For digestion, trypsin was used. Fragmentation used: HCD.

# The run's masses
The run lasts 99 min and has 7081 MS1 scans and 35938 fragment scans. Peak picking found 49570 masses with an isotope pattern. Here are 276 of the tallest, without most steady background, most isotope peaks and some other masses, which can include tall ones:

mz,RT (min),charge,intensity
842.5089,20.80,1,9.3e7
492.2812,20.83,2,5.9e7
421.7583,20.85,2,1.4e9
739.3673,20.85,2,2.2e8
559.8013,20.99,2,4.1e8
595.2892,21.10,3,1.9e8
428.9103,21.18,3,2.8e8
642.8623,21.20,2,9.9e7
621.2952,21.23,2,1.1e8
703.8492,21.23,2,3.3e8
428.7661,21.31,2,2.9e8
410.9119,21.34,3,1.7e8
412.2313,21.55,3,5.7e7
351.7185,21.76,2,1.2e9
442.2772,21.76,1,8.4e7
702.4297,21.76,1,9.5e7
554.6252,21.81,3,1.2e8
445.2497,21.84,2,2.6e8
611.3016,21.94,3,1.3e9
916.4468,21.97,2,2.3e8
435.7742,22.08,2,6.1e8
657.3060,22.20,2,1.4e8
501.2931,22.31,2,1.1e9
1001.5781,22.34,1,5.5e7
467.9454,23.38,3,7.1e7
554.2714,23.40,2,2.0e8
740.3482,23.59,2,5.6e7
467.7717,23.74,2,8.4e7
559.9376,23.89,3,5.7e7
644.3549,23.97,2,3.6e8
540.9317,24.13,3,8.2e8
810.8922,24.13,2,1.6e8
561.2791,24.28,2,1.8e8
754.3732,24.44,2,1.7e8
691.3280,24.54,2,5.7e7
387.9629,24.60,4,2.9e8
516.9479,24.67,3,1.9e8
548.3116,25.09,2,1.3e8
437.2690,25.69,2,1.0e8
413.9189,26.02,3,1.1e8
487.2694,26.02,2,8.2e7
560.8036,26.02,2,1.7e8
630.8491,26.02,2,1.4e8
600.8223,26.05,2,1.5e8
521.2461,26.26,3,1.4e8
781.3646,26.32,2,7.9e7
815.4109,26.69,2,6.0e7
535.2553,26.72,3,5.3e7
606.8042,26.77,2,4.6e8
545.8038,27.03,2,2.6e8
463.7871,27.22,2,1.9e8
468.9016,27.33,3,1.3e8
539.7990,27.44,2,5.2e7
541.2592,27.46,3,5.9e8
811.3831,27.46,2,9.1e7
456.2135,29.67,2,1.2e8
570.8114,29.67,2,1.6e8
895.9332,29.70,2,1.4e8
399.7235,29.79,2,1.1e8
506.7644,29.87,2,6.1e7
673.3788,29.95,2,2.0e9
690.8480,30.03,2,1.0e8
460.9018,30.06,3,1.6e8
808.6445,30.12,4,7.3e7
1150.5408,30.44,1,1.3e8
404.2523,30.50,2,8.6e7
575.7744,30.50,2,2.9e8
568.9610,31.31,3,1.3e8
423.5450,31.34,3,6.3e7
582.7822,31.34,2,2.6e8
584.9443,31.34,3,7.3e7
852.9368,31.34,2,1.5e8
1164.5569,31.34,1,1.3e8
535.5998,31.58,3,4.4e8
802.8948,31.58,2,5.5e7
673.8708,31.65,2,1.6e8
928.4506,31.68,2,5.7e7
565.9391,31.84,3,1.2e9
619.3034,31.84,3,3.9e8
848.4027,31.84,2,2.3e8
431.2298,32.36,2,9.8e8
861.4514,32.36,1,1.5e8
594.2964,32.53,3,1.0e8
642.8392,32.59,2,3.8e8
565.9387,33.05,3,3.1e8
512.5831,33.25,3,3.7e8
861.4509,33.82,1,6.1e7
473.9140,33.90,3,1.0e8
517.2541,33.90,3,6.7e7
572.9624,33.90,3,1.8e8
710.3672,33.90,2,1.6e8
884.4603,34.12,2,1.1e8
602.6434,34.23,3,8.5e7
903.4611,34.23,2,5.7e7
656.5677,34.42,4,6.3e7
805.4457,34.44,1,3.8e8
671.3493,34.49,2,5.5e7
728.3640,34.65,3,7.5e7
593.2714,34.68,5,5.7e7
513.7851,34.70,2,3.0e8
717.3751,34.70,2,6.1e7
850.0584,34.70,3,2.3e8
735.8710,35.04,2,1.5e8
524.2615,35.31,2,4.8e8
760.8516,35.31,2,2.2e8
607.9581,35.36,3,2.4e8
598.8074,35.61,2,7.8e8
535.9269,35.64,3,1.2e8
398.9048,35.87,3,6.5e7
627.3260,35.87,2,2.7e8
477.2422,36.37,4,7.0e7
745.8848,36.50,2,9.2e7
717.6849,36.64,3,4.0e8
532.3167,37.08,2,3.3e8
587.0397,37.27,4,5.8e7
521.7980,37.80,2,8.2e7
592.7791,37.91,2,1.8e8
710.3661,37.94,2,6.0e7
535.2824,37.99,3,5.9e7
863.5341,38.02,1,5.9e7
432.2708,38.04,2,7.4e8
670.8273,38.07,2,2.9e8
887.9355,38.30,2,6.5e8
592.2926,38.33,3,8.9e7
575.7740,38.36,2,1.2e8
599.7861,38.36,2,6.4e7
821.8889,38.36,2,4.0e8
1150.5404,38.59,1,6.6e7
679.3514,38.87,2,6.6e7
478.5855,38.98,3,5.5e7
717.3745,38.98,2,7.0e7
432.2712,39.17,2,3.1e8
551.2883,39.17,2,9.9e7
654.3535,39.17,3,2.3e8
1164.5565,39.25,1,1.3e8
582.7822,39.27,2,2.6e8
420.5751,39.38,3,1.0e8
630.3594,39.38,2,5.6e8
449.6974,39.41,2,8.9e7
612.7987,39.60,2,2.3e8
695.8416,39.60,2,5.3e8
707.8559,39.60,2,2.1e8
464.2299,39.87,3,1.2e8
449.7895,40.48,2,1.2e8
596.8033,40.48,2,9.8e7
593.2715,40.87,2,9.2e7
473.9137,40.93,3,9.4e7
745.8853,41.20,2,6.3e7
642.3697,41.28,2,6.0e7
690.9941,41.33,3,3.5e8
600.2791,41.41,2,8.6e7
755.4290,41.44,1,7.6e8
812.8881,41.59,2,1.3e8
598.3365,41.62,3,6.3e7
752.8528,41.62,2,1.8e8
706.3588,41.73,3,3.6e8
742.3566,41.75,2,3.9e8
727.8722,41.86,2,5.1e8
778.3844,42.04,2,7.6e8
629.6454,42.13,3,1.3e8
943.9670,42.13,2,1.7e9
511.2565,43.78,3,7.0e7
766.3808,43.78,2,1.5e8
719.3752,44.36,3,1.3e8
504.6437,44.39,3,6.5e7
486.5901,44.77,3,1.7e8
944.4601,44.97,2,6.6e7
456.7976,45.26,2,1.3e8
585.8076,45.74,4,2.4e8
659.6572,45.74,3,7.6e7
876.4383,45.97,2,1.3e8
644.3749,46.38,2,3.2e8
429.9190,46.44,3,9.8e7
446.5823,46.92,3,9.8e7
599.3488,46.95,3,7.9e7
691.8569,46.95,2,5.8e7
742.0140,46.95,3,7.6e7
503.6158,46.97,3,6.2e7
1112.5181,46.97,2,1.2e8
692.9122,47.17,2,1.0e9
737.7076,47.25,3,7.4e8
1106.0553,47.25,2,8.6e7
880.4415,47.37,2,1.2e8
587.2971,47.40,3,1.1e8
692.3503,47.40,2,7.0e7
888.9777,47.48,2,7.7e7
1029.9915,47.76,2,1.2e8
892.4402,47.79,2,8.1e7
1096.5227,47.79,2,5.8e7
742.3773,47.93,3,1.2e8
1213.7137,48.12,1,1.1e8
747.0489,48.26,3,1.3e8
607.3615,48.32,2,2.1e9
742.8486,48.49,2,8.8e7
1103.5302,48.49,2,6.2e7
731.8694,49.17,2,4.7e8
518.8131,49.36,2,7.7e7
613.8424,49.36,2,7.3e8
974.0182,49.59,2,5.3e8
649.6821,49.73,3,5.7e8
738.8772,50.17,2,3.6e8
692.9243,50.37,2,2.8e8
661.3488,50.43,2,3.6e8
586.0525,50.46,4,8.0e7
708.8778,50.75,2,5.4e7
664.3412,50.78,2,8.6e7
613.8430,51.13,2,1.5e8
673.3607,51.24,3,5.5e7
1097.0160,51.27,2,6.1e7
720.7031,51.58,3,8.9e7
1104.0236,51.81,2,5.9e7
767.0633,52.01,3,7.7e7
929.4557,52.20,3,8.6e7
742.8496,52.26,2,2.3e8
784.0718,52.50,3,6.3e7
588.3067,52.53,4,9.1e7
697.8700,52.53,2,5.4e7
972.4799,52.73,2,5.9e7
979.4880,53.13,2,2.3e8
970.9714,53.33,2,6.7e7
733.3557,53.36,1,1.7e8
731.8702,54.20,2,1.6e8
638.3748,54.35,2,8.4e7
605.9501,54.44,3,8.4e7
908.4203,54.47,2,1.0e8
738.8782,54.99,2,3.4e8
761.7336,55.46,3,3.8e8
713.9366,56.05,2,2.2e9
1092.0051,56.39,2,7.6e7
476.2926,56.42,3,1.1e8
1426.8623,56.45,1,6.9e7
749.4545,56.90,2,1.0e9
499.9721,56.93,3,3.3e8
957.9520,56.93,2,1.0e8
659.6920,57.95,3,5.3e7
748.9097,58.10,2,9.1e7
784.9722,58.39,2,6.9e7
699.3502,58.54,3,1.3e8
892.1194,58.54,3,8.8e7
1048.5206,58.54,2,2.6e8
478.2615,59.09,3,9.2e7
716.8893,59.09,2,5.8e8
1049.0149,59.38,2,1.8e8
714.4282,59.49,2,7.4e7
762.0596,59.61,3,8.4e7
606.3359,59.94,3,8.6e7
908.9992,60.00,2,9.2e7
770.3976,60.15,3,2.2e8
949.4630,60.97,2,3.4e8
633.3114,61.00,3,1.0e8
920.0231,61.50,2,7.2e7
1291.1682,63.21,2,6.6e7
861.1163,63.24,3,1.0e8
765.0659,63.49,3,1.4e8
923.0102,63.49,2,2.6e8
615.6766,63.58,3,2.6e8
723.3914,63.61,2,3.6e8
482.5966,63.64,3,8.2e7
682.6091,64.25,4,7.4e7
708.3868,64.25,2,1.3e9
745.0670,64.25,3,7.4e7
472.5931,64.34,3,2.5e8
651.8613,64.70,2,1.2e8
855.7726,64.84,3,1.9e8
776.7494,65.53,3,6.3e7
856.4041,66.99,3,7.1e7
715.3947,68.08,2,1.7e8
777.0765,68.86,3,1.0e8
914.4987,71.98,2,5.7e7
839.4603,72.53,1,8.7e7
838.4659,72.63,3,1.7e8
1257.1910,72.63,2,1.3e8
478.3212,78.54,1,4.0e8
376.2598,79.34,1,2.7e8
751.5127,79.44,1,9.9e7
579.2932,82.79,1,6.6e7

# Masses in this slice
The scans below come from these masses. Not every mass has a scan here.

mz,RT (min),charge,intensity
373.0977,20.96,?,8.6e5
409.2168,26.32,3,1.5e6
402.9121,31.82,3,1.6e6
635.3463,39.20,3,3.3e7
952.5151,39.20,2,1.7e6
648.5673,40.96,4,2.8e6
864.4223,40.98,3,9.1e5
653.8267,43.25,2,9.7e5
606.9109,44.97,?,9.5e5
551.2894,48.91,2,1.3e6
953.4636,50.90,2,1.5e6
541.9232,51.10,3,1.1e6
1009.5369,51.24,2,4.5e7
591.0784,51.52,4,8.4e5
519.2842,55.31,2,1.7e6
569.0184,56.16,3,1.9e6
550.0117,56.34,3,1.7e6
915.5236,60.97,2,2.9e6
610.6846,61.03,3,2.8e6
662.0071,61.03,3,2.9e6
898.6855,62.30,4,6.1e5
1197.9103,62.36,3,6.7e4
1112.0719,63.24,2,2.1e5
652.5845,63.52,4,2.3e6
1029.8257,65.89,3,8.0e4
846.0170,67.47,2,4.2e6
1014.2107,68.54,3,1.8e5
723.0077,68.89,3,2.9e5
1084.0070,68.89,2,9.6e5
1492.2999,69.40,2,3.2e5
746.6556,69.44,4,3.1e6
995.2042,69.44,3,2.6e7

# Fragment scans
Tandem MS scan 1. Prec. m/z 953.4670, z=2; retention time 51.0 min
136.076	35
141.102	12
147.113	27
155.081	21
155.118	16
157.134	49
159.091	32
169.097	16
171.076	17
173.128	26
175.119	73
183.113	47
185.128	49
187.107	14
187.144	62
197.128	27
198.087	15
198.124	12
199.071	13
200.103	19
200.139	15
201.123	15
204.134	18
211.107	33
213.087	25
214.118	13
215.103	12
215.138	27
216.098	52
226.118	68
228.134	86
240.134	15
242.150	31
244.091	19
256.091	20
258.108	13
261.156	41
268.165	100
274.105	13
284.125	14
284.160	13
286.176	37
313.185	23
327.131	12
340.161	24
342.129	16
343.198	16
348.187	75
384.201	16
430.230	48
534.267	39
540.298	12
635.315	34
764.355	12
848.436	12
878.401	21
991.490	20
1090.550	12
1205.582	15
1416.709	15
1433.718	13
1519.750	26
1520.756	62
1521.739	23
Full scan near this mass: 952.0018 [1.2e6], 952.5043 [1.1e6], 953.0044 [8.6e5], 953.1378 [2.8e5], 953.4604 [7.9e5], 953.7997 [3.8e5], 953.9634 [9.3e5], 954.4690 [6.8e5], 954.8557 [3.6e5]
First choice: LNTDGTVDVLNETWSGGK, probability 99%
Peak annotations:
147.113: y1
159.091: immonium W
187.107: y2-NH3
200.139: a2
204.134: y2
211.107: b2-NH3
228.134: b2
256.091: int(TDG-H2O)
261.156: y3
274.105: int(TDG)
348.187: y4
534.267: y5
635.315: y6
764.355: y7
878.401: y8
991.490: y9
1090.550: y10
1205.582: y11

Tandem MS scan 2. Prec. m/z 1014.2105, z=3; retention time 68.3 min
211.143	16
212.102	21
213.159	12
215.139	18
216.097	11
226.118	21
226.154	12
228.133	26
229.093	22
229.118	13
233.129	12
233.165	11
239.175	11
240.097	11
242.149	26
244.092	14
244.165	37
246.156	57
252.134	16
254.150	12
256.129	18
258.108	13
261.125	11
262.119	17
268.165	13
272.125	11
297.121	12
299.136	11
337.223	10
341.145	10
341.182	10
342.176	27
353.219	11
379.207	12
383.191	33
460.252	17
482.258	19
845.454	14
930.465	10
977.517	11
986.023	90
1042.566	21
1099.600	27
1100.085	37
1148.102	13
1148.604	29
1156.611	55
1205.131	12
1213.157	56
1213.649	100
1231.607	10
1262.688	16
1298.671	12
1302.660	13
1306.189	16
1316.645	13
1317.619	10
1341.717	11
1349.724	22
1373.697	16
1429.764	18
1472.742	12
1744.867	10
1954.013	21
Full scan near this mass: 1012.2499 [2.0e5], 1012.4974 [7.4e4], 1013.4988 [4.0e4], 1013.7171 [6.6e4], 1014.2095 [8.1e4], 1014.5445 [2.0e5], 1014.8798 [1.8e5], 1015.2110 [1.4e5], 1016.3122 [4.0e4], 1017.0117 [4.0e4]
First choice: LAGTSSVINNLPLD[+57.0215]VVAATFNLQRNEAR, probability 35%; anything else, probability 65%
Peak annotations:
242.149: b3
246.156: y2
342.176: int(INN)
383.191: int(PLD[+57.0215])
482.258: int(PLD[+57.0215]V)
977.517: y17-NH3²⁺
986.023: y17²⁺
1042.566: y18²⁺
1099.600: y19²⁺
1148.102: y20-NH3²⁺
1148.604: y20-NH3²⁺ isotope
1156.611: y20²⁺
1213.157: y21²⁺
1213.649: y21²⁺ isotope
1231.607: y10-NH3
1262.688: y22²⁺
1302.660: y11-NH3
1306.189: y23²⁺
1349.724: y24²⁺
1373.697: y12-NH3
1472.742: y13-NH3
1954.013: y17-NH3

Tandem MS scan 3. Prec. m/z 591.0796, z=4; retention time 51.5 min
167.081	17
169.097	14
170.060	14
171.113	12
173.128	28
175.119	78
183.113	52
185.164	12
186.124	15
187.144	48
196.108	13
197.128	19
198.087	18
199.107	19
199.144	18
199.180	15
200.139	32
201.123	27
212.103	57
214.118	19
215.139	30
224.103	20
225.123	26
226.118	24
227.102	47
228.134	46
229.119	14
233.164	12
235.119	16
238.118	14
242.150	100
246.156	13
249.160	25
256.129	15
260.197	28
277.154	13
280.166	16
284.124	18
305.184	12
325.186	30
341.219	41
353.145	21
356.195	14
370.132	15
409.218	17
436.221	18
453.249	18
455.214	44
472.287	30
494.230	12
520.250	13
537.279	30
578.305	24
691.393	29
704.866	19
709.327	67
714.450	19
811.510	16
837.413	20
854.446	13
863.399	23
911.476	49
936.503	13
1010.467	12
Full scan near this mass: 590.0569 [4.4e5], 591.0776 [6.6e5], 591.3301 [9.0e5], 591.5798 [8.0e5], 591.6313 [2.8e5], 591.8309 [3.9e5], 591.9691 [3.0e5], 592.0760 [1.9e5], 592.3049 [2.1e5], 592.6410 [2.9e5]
First choice: unassigned

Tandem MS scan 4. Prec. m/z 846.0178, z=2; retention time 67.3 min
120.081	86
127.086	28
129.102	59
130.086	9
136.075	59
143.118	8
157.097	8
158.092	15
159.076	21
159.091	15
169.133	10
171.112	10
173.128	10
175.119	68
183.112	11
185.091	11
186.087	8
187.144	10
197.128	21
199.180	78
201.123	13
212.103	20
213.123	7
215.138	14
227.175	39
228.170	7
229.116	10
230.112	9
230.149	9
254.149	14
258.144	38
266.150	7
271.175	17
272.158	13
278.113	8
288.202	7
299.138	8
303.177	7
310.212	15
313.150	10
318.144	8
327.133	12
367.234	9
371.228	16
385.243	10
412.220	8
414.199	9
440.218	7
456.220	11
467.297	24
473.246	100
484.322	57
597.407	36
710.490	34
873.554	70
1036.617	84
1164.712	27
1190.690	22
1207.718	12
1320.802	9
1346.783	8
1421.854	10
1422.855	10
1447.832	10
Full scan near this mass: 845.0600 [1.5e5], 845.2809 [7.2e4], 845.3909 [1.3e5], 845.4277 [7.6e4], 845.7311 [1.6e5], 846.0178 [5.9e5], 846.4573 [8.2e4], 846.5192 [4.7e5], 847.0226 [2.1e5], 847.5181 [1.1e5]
First choice: not identified

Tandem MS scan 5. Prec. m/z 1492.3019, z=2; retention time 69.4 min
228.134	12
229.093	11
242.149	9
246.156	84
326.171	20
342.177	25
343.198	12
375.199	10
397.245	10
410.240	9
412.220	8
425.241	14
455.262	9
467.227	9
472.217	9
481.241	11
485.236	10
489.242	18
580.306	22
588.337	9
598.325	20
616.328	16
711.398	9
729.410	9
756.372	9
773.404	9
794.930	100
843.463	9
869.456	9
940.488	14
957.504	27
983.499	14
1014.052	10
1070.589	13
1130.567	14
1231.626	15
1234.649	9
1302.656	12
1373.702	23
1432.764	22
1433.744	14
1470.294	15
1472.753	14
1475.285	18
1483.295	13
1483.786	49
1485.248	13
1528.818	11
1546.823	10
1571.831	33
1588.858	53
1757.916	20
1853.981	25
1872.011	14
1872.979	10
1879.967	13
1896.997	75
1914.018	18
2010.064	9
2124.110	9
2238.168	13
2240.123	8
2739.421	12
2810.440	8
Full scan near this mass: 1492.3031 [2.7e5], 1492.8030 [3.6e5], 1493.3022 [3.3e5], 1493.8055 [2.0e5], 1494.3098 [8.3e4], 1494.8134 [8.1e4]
First choice: LAGTSSVINNLPLDVVAATFNLQRNEAR, probability 90%
Peak annotations:
228.134: int(IN)
229.093: int(NN)
242.149: b3
246.156: y2
326.171: int(PLD)
342.177: int(INN)
343.198: b4
375.199: y3
412.220: b5-H2O
425.241: int(PLDV)
455.262: int(INNL)
472.217: y4-NH3
489.242: y4
588.337: a7
598.325: b7-H2O
616.328: b7
711.398: b8-H2O
729.410: b8
756.372: y6-NH3
773.404: y6
794.930: y14²⁺
843.463: b9
869.456: y7-NH3
940.488: b10-NH3
957.504: b10
983.499: y8-NH3
1014.052: y18²⁺
1070.589: b11
1130.567: y9-NH3
1231.626: y10-NH3
1302.656: y11-NH3
1373.702: y12-NH3
1472.753: y13-NH3
1483.295: p-H2O²⁺
1483.786: p-NH3²⁺
1571.831: y14-NH3
1588.858: y14
1896.997: y17-NH3
1914.018: y17
2010.064: y18-NH3
2124.110: y19-NH3
2238.168: y20-NH3

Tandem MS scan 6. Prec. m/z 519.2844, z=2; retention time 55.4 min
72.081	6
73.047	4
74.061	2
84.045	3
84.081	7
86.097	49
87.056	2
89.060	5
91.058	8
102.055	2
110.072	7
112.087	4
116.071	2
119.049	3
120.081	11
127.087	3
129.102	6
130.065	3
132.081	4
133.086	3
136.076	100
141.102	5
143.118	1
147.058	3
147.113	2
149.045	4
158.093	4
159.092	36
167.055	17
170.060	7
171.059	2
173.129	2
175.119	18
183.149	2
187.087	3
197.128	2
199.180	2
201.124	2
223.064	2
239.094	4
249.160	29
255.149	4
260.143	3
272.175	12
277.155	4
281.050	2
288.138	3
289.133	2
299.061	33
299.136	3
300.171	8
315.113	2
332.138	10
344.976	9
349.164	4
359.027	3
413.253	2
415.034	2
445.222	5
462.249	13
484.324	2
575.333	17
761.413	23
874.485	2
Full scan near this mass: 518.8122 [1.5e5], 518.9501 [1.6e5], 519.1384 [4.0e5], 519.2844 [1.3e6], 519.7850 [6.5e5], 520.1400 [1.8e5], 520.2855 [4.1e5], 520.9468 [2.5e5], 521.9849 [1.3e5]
First choice: YLWILC[+71.0371]R, probability 90%
Peak annotations:
86.097: immonium L/I
112.087: immonium R-NH3
136.076: immonium Y
158.093: y1-NH3
159.092: immonium W
175.119: y1
249.160: a2
260.143: int(LC[+71.0371]-CO)
272.175: int(LW-CO)
277.155: b2
288.138: int(LC[+71.0371])
300.171: int(LW)
332.138: y2-NH3
349.164: y2
413.253: int(LWI)
445.222: b3-H2O
462.249: y3
575.333: y4
761.413: y5

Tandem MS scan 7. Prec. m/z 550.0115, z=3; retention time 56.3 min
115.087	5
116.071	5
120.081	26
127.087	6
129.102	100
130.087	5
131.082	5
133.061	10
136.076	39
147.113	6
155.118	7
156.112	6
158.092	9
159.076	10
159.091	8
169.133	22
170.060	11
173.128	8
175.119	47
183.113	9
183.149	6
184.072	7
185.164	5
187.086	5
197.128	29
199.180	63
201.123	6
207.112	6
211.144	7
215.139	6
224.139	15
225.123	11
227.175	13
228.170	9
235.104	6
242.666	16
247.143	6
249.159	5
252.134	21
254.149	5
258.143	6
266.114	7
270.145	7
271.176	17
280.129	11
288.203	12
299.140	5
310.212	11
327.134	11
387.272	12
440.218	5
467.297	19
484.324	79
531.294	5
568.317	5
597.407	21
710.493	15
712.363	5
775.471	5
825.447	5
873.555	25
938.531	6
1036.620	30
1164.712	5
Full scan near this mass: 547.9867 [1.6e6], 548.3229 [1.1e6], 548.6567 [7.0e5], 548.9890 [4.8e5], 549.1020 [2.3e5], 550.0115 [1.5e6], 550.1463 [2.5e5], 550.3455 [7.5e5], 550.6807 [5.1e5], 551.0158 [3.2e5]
First choice: LITGVKYYILPVIR, probability 90%; LLTGVKYYILPVIR, probability 10%
The sequence fits with Ile and with Leu.
Peak annotations (top candidate):
131.082: int(TG-CO)
136.076: immonium Y
158.092: y1-NH3
159.076: int(TG)
169.133: int(PV-CO)
175.119: y1
183.149: int(LP-CO)
197.128: int(PV)
199.180: a2
211.144: int(LP)
215.139: int(IT)
227.175: b2
228.170: int(VK)
242.666: y4²⁺
258.143: int(TGV)
271.176: y2-NH3
288.203: y2
299.140: int(YY-CO)
310.212: b3-H2O
327.134: int(YY)
387.272: y3
440.218: int(YYI)
467.297: y4-NH3
484.324: y4
568.317: int(KYYI)
597.407: y5
710.493: y6
775.471: b7
873.555: y7
938.531: b8
1036.620: y8
1164.712: b10

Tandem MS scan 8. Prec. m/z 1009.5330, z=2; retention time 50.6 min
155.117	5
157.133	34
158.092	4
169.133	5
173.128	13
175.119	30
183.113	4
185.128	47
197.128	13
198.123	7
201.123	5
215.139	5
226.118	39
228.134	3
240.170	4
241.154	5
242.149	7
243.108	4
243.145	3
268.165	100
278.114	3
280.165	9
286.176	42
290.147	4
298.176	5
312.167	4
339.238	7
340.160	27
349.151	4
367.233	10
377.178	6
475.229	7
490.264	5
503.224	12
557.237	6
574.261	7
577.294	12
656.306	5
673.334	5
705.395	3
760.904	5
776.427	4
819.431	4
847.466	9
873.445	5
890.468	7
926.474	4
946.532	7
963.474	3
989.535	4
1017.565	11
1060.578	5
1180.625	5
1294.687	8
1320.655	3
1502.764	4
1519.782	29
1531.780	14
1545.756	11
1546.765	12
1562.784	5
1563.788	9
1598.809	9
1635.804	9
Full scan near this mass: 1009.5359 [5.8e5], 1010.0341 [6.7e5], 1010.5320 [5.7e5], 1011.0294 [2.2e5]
First choice: unidentified

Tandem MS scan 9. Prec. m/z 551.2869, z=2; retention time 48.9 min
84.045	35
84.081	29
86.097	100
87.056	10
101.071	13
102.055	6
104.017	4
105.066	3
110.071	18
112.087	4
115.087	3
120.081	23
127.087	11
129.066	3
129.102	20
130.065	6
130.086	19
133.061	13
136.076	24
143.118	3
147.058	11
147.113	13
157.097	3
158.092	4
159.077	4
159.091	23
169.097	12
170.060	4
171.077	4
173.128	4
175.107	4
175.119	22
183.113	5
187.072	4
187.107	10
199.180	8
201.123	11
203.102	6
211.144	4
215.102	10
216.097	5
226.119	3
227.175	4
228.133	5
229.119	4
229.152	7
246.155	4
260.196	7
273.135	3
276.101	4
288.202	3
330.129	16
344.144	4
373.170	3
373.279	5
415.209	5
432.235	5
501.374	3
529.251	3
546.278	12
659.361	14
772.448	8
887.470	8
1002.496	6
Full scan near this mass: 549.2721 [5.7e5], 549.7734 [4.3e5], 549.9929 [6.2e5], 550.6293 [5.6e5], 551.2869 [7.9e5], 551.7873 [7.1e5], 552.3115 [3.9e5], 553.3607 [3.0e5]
First choice: VDDLLNWAR, probability 99%
Peak annotations:
86.097: immonium L/I
87.056: immonium N
112.087: immonium R-NH3
158.092: y1-NH3
159.091: immonium W
175.119: y1
187.107: a2
215.102: b2
246.155: y2
330.129: b3
344.144: int(DDL)
415.209: y3-NH3
432.235: y3
529.251: y4-NH3
546.278: y4
659.361: y5
772.448: y6
887.470: y7
1002.496: y8

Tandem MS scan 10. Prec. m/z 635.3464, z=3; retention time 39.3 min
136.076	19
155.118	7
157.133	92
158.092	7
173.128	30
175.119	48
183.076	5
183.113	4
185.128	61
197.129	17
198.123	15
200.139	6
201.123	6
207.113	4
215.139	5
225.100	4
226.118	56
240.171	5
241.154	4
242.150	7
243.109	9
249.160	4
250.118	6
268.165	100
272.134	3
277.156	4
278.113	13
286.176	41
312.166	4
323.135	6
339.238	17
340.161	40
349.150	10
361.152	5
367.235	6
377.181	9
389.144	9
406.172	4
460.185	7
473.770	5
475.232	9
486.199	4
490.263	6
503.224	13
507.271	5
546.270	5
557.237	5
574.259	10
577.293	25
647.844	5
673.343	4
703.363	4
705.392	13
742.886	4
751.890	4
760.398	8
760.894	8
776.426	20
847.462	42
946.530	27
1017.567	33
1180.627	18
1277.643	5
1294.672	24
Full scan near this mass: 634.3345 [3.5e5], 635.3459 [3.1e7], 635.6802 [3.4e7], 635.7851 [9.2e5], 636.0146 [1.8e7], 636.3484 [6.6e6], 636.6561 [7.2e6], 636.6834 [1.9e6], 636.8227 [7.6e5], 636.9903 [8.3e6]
First choice: ALTVPQNYAVAAKSLSDR, probability 99%
Peak annotations:
136.076: immonium Y
157.133: a2
158.092: y1-NH3
173.128: int(TV-CO)
175.119: y1
183.113: int(TV-H2O)
185.128: b2
197.129: int(VP)
198.123: int(PQ-CO)
200.139: int(AK)
201.123: int(TV)
215.139: int(LT)
226.118: int(PQ)
242.150: int(AVA)
243.109: int(QN)
250.118: int(NY-CO)
268.165: b3-H2O
272.134: y2-H2O
278.113: int(NY)
286.176: b3
340.161: int(PQN)
349.150: int(NYA)
367.235: b4-H2O
377.181: y3
406.172: int(QNY)
473.770: y9²⁺
490.263: y4
503.224: int(PQNY)
574.259: int(PQNYA)
577.293: y5
647.844: y12²⁺
703.363: y13-NH3²⁺
705.392: y6
751.890: y14-NH3²⁺
760.398: y14²⁺
760.894: y14²⁺ isotope
776.426: y7
847.462: y8
946.530: y9
1017.567: y10
1180.627: y11
1277.643: y12-NH3
1294.672: y12

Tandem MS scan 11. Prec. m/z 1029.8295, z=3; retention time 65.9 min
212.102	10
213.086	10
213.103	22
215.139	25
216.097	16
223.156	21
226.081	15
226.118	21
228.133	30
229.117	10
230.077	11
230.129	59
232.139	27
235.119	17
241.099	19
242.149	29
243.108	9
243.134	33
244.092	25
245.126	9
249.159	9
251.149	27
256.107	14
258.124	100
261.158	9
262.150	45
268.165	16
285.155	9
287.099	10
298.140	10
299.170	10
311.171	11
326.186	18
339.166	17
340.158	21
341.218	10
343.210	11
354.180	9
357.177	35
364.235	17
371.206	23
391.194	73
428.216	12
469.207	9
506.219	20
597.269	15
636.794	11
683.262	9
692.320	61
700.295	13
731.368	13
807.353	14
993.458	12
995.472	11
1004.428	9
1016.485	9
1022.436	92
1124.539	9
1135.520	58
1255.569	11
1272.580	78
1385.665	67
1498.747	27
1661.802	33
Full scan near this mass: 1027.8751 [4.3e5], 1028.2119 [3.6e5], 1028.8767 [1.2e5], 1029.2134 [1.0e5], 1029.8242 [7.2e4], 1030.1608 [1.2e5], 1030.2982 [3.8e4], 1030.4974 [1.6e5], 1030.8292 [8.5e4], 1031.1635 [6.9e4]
First choice: WALENLADNGDNIYIIHISQDSVDESR, probability 99%
Peak annotations:
215.139: int(LE-CO)
216.097: int(SQ)
223.156: int(IH-CO)
226.081: int(EN-H2O)
228.133: int(NL)
230.077: int(DN)
230.129: a2
243.134: int(LE)
244.092: int(EN)
245.126: y2-NH3
251.149: int(IH)
258.124: b2
262.150: y2
287.099: int(DNG)
299.170: int(NLA)
339.166: int(LEN-H2O)
343.210: a3
357.177: int(LEN)
364.235: int(IIH)
371.206: b3
391.194: y3
428.216: int(ALEN)
506.219: y4
597.269: b5-NH3
636.794: y11²⁺
692.320: y6
807.353: y7
1004.428: y9-H2O
1022.436: y9
1135.520: y10
1272.580: y11
1385.665: y12
1498.747: y13
1661.802: y14

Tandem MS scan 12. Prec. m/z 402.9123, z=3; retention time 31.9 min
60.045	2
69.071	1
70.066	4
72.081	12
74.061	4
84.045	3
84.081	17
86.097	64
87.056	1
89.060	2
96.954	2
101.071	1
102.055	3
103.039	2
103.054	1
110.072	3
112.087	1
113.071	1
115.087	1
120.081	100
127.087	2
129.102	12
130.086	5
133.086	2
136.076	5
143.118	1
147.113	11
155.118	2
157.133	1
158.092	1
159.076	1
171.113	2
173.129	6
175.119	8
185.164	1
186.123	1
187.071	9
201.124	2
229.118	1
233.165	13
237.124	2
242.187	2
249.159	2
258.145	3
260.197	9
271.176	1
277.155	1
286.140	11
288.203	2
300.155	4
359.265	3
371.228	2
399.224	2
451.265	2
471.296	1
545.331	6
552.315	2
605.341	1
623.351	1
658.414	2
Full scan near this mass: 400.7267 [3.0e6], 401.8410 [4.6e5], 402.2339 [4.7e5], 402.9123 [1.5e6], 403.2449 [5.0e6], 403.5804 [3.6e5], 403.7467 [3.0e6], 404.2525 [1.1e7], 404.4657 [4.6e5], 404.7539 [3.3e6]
First choice: KGTIALATYLR, probability 99%
Peak annotations:
74.061: immonium T
84.081: immonium K-NH3
86.097: immonium L/I
112.087: immonium R-NH3
136.076: immonium Y
158.092: y1-NH3
175.119: y1
186.123: b2
271.176: y2-NH3
288.203: y2
451.265: y3
471.296: b5
552.315: y4
605.341: y5-H2O
623.351: y5

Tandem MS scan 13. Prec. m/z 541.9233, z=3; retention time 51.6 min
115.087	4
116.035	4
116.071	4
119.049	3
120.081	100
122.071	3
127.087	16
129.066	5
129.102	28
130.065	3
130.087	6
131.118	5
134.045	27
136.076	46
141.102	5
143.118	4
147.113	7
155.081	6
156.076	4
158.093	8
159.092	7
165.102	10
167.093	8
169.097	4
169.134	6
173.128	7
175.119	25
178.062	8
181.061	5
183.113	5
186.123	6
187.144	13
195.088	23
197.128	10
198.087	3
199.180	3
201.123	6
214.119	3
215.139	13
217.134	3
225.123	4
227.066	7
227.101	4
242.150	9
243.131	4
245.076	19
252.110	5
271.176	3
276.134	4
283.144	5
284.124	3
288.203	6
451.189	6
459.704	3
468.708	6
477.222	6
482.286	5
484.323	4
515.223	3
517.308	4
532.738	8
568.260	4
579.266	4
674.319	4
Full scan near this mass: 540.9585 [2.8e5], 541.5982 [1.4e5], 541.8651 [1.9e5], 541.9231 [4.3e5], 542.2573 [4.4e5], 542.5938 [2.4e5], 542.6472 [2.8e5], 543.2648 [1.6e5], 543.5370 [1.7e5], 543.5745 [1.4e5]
First choice: GHGVWHFDQALLED, probability 99%
Peak annotations:
116.035: y1-H2O
120.081: immonium F
134.045: y1
159.092: immonium W
167.093: a2
195.088: b2
245.076: y2-H2O
252.110: b3
459.704: b8-H2O²⁺
468.708: b8²⁺
532.738: b9²⁺
568.260: b10²⁺
674.319: b6

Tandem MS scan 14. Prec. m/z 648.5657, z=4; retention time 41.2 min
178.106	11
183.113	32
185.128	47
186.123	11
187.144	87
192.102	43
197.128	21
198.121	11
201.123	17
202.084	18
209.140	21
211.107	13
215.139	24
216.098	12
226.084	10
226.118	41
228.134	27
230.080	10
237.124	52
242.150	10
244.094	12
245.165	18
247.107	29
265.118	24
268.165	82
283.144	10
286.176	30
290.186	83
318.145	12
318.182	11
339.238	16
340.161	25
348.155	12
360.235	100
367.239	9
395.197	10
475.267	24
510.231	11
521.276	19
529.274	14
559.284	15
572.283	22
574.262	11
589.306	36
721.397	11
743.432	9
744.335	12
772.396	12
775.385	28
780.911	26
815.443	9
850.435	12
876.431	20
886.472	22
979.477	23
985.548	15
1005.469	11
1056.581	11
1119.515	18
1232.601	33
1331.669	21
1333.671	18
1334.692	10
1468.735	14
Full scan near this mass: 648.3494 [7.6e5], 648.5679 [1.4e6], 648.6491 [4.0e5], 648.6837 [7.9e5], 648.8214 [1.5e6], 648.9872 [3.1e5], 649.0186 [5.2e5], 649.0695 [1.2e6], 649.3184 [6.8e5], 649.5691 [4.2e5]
First choice: ATYTLNSDGTVHVLNETWNDGKR, probability 90%
Peak annotations:
318.145: b3-H2O
360.235: y3
572.283: y5-NH3
589.306: y5
775.385: y6
876.431: y7
1005.469: y8
1119.515: y9
1232.601: y10
1331.669: y11
1468.735: y12

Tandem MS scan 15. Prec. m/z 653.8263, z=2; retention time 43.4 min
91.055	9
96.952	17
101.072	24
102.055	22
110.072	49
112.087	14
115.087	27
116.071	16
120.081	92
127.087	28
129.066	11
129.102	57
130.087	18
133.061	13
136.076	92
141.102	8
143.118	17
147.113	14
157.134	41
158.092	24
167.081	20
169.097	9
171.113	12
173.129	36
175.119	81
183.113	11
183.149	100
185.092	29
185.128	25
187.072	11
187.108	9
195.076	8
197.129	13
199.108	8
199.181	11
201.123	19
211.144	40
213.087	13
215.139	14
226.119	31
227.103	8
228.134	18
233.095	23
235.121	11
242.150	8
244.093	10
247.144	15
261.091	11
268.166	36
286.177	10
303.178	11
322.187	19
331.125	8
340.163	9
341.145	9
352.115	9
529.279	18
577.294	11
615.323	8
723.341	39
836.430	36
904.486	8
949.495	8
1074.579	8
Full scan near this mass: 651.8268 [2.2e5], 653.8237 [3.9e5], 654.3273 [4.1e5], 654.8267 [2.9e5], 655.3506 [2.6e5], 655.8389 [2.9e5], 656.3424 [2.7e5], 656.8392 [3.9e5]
First choice: EMPIIGGTGEFR, probability 99%
Peak annotations:
102.055: a1
112.087: immonium R-NH3
120.081: immonium F
158.092: y1-NH3
175.119: y1
228.134: int(IGG)
233.095: a2
261.091: b2
322.187: y2
723.341: y7
836.430: y8

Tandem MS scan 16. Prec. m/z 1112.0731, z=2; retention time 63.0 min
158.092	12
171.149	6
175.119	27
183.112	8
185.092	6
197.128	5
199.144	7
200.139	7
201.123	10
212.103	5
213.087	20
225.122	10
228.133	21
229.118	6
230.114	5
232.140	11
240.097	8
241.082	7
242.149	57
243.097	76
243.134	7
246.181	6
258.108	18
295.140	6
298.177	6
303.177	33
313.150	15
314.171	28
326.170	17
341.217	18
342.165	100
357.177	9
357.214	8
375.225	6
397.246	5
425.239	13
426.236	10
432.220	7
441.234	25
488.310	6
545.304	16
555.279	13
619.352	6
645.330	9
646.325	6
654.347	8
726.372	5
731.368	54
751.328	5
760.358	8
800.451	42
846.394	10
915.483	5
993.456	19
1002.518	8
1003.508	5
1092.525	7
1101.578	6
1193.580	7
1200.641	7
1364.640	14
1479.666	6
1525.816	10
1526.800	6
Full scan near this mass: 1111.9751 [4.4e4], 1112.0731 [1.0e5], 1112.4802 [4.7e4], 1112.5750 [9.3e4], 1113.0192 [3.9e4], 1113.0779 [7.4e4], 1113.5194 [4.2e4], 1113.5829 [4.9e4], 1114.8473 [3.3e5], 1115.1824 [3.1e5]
First choice: [+42.0106]-AEVVQEPDIVVSDPSQIEVK, probability 99%
Peak annotations:
243.097: b2
246.181: y2
295.140: int(PSQ-H2O)
313.150: int(PSQ)
314.171: a3
326.170: int(PDI)
342.165: b3
357.177: int(VQE)
357.214: y3-H2O
375.225: y3
425.239: int(PDIV)
426.236: int(PSQI)
441.234: b4
488.310: y4
555.279: int(PSQIE)
654.347: int(PSQIEV)
800.451: y7
915.483: y8
1002.518: y9
1101.578: y10
1200.641: y11
1525.816: y14

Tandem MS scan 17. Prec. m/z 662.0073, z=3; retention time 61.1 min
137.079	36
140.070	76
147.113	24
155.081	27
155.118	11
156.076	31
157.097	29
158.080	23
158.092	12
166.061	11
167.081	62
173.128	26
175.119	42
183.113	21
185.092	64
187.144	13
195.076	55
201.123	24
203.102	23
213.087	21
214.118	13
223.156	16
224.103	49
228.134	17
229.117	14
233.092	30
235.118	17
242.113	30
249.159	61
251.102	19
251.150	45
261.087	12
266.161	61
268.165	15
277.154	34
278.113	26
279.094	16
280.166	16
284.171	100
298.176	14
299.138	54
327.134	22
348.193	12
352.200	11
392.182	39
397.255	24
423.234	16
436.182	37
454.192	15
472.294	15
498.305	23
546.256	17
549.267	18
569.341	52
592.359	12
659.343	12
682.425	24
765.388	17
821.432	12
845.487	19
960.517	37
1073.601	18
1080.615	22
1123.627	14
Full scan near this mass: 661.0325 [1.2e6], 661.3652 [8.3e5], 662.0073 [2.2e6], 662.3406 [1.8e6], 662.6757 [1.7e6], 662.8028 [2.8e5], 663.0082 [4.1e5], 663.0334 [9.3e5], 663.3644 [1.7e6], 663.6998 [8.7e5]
First choice: ETGPSLYYIDYIATLHK, probability 99%
Peak annotations:
147.113: y1
203.102: a2
213.087: b2-H2O
224.103: int(GPS-H2O)
242.113: int(GPS)
266.161: y2-H2O
280.166: int(PSL-H2O)
284.171: y2
298.176: int(PSL)
348.193: int(YIA)
352.200: int(TLH)
392.182: int(YID)
397.255: y3
423.234: int(ATLH)
454.192: b5-H2O
498.305: y4
569.341: y5
682.425: y6
845.487: y7
960.517: y8
1073.601: y9

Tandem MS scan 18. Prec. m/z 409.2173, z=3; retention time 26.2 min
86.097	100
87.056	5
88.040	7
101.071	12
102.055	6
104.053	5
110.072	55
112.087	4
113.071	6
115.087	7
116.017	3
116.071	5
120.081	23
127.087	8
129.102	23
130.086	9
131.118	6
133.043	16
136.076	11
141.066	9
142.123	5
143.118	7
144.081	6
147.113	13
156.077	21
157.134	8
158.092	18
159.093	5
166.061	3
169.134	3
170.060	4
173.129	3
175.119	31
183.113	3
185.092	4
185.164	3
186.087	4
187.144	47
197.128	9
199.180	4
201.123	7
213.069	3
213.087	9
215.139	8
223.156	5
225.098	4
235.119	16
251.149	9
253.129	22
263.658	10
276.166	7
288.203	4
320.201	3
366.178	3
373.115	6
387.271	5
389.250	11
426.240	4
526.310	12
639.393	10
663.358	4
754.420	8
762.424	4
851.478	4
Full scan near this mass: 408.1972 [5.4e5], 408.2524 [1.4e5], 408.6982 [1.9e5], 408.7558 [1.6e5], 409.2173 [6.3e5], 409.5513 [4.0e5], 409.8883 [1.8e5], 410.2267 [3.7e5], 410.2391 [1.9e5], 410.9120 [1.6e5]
First choice: TLC[+57.0215]PDLHITR, probability 99%
Peak annotations:
86.097: immonium L/I
88.040: immonium D
110.072: immonium H
112.087: immonium R-NH3
133.043: immonium C(cam)
158.092: y1-NH3
175.119: y1
185.092: int(PD-CO)
187.144: a2
197.128: b2-H2O
213.087: int(PD)
215.139: b2
223.156: int(LH-CO)
251.149: int(LH)
263.658: y4²⁺
276.166: y2
320.201: y5²⁺
366.178: int(DLH)
373.115: int(C[+57.0215]PD)
389.250: y3
426.240: y7²⁺
526.310: y4
639.393: y5
754.420: y6
851.478: y7

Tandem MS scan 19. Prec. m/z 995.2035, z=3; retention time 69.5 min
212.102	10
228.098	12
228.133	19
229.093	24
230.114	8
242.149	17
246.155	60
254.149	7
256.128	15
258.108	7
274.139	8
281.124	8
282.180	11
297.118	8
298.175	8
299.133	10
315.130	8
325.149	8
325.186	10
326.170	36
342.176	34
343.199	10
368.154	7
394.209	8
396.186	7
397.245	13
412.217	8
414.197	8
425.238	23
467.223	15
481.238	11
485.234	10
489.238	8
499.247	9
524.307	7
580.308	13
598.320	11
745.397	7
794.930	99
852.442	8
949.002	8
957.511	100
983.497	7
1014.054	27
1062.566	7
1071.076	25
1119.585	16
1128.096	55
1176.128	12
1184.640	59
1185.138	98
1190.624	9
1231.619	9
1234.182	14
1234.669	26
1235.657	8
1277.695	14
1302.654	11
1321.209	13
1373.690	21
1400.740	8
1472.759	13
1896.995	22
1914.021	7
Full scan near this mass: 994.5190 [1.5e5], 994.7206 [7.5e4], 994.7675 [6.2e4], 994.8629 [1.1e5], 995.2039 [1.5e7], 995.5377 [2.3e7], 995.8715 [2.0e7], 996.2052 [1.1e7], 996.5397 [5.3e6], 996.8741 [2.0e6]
Same neutral mass as scan 5, at another charge and at about the same time. Shared peaks include scan 5's b3, b4, b10, y2, y4, y14²⁺, y17 and y18²⁺.
First choice: LAGTSSVINNLPLDVVAATFNLQRNEAR, probability 99%
Peak annotations:
212.102: int(AGT-H2O)
228.133: int(IN)
229.093: int(NN)
230.114: int(AGT)
242.149: b3
246.155: y2
256.128: int(SSV-H2O)
274.139: int(SSV)
297.118: int(NEA-H2O)
315.130: int(NEA)
325.186: b4-H2O
326.170: int(PLD)
342.176: int(INN)
343.199: b4
412.217: b5-H2O
425.238: int(PLDV)
489.238: y4
499.247: b6-H2O
524.307: int(PLDVV)
598.320: b7-H2O
745.397: y13²⁺
794.930: y14²⁺
852.442: y15²⁺
949.002: y17-NH3²⁺
957.511: b10
983.497: y8-NH3
1014.054: y18²⁺
1062.566: y19-NH3²⁺
1071.076: y19²⁺
1119.585: y20-NH3²⁺
1128.096: y20²⁺
1176.128: y21-NH3²⁺
1184.640: y21²⁺
1185.138: y21²⁺ isotope
1231.619: y10-NH3
1234.182: y22²⁺
1277.695: y23²⁺
1302.654: y11-NH3
1321.209: y24²⁺
1373.690: y12-NH3
1472.759: y13-NH3
1896.995: y17-NH3
1914.021: y17

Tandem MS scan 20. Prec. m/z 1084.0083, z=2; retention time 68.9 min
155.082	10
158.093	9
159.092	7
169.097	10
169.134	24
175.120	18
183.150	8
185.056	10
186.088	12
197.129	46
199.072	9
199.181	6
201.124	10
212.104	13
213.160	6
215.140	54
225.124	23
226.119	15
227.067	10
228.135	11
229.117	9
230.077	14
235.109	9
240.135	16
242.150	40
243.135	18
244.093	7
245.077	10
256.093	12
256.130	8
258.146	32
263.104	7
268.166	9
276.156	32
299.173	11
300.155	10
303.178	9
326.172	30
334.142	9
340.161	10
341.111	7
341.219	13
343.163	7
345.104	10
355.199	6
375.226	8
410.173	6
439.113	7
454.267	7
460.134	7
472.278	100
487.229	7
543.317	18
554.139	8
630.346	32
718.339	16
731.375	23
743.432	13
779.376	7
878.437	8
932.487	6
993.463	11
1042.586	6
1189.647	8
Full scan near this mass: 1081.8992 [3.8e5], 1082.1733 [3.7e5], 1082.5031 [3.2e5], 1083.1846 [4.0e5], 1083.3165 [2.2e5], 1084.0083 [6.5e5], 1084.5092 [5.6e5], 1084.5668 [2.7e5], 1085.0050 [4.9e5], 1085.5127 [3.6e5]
First choice: ELEDNDDFFDALISAPVEK, probability 99%
Peak annotations:
215.140: a2
225.124: b2-H2O
243.135: b2
256.130: int(SAP)
258.146: y2-H2O
268.166: int(APV)
276.156: y2
300.155: int(DAL)
326.172: int(PVE)
334.142: int(FDA)
345.104: int(DND)
355.199: int(SAPV)
375.226: y3
410.173: int(DFF)
454.267: y4-H2O
460.134: int(DNDD)
472.278: y4
543.317: y5
630.346: y6
743.432: y7
1042.586: y10
1189.647: y11

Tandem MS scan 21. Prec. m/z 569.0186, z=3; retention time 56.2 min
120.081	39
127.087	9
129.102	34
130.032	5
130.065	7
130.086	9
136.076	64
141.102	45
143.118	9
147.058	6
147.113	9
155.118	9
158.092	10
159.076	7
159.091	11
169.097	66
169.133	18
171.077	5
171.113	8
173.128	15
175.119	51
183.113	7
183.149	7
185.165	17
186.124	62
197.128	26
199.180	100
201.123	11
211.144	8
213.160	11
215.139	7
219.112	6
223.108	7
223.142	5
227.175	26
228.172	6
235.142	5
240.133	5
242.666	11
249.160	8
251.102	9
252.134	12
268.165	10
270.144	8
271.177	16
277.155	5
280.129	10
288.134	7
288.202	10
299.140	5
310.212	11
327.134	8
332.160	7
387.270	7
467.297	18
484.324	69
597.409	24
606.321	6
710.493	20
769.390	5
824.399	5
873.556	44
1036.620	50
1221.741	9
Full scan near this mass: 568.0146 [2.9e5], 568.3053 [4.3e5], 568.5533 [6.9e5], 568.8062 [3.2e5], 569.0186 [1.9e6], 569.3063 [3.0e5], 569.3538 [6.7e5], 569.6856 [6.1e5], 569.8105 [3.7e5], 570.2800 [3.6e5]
Relative to scan 7, this peptide measures about 57.02 Da heavier. Recurring here: scan 7's y2, y3, y4, y4²⁺, y5, y6, y7 and y8.
First choice: LITGVK[+57.0215]YYILPVIR, probability 75%; anything else, probability 25%
Peak annotations:
136.076: immonium Y
158.092: y1-NH3
159.076: int(TG)
169.133: int(PV-CO)
175.119: y1
183.149: int(LP-CO)
185.165: int(VI-CO)
197.128: int(PV)
199.180: a2
211.144: int(LP)
213.160: int(VI)
215.139: int(IT)
227.175: b2
242.666: y4²⁺
249.160: int(YI-CO)
271.177: y2-NH3
277.155: int(YI)
288.202: y2
299.140: int(YY-CO)
310.212: b3-H2O
327.134: int(YY)
387.270: y3
467.297: y4-NH3
484.324: y4
597.409: y5
710.493: y6
873.556: y7
1036.620: y8

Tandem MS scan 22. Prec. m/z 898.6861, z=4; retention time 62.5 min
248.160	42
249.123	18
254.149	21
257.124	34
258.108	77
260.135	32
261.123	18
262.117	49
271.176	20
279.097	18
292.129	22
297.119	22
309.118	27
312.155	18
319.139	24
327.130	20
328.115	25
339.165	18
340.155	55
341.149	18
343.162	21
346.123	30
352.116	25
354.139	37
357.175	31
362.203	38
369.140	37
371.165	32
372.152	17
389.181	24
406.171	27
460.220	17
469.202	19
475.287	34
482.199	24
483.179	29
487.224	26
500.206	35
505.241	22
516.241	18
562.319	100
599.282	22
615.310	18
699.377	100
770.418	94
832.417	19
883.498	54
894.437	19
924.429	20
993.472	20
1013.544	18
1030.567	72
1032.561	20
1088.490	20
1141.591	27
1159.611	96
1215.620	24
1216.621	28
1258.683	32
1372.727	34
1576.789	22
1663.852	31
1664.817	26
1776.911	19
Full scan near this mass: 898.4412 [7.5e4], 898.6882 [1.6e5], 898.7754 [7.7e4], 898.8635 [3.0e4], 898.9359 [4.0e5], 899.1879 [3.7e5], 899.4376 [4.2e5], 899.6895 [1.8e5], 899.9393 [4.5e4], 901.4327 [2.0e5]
First choice: GGQQEVESEEQKEGNSVLSGFNVEFLAHSLNTK, probability 99%
Peak annotations:
248.160: y2
257.124: int(QQ)
258.108: int(QE)
262.117: int(FN)
292.129: int(SGF)
319.139: int(GFN)
328.115: int(ESE-H2O)
339.165: int(QEV-H2O)
343.162: int(NVE)
346.123: int(ESE)
354.139: b4-NH3
357.175: int(QEV)
362.203: y3
371.165: b4
406.171: int(SGFN)
475.287: y4
482.199: b5-H2O
483.179: b5-NH3
500.206: b5
562.319: y5
599.282: b6
699.377: y6
770.418: y7
832.417: y15²⁺
883.498: y8
894.437: p-NH3⁴⁺
1013.544: y9-NH3
1030.567: y9
1141.591: y10-H2O
1159.611: y10
1258.683: y11
1372.727: y12
1576.789: y14
1663.852: y15
1776.911: y16

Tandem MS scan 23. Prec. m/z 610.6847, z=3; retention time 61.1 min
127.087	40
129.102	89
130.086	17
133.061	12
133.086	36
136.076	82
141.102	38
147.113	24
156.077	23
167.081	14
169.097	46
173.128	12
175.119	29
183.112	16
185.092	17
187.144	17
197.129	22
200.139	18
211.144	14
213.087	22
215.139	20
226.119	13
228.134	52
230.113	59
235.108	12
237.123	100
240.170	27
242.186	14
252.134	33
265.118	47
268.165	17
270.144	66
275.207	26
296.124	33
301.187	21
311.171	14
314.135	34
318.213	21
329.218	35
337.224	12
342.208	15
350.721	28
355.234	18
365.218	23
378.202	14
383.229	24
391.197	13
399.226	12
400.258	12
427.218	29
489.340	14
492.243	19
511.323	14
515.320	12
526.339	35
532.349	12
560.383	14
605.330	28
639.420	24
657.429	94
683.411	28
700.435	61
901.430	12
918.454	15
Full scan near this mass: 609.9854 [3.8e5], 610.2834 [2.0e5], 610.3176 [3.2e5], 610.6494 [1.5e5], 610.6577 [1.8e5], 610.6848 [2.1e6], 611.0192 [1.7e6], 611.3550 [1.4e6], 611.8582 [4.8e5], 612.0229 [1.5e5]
First choice: TYLNLPSEIVPATLK[+43.0058]K, probability 90%
Peak annotations:
129.102: y1-H2O
130.086: y1-NH3
136.076: immonium Y
147.113: y1
237.123: a2
252.134: int(PAT-H2O)
265.118: b2
268.165: int(VPA)
270.144: int(PAT)
296.124: int(PSE-H2O)
301.187: y2-NH3
314.135: int(PSE)
318.213: y2
342.208: y6-NH3²⁺
350.721: y6²⁺
378.202: b3
383.229: int(PATL)
391.197: int(YLN)
400.258: y7²⁺
427.218: int(LPSE)
492.243: b4
515.320: y4-NH3
532.349: y4
605.330: b5
683.411: y6-NH3
700.435: y6
901.430: b8-NH3
918.454: b8

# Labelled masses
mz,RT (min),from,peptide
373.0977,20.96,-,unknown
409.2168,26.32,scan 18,TLC[+57.0215]PDLHITR
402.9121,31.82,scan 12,KGTIALATYLR
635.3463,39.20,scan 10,ALTVPQNYAVAAKSLSDR
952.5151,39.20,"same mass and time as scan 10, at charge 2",ALTVPQNYAVAAKSLSDR
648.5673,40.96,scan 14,ATYTLNSDGTVHVLNETWNDGKR
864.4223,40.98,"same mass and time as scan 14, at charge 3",ATYTLNSDGTVHVLNETWNDGKR
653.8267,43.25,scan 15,EMPIIGGTGEFR
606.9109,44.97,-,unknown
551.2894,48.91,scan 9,VDDLLNWAR
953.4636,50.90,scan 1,LNTDGTVDVLNETWSGGK
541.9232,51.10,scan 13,GHGVWHFDQALLED
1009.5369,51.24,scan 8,unknown
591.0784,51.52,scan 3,unknown
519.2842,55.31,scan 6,YLWILC[+71.0371]R
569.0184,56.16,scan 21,LITGVK[+57.0215]YYILPVIR (uncertain)
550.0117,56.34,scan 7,LITGVKYYILPVIR
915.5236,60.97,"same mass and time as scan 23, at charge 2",TYLNLPSEIVPATLK[+43.0058]K
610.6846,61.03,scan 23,TYLNLPSEIVPATLK[+43.0058]K
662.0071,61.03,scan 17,ETGPSLYYIDYIATLHK
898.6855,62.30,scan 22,GGQQEVESEEQKEGNSVLSGFNVEFLAHSLNTK
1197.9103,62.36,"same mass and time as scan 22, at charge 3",GGQQEVESEEQKEGNSVLSGFNVEFLAHSLNTK
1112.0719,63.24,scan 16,[+42.0106]-AEVVQEPDIVVSDPSQIEVK
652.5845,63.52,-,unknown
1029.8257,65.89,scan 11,WALENLADNGDNIYIIHISQDSVDESR
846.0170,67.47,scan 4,unknown
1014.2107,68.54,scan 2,LAGTSSVINNLPLD[+57.0215]VVAATFNLQRNEAR (only a guess)
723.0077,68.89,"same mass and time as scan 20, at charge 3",ELEDNDDFFDALISAPVEK
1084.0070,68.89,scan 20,ELEDNDDFFDALISAPVEK
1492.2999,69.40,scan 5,LAGTSSVINNLPLDVVAATFNLQRNEAR
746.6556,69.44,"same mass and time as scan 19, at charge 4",LAGTSSVINNLPLDVVAATFNLQRNEAR
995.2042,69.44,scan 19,LAGTSSVINNLPLDVVAATFNLQRNEAR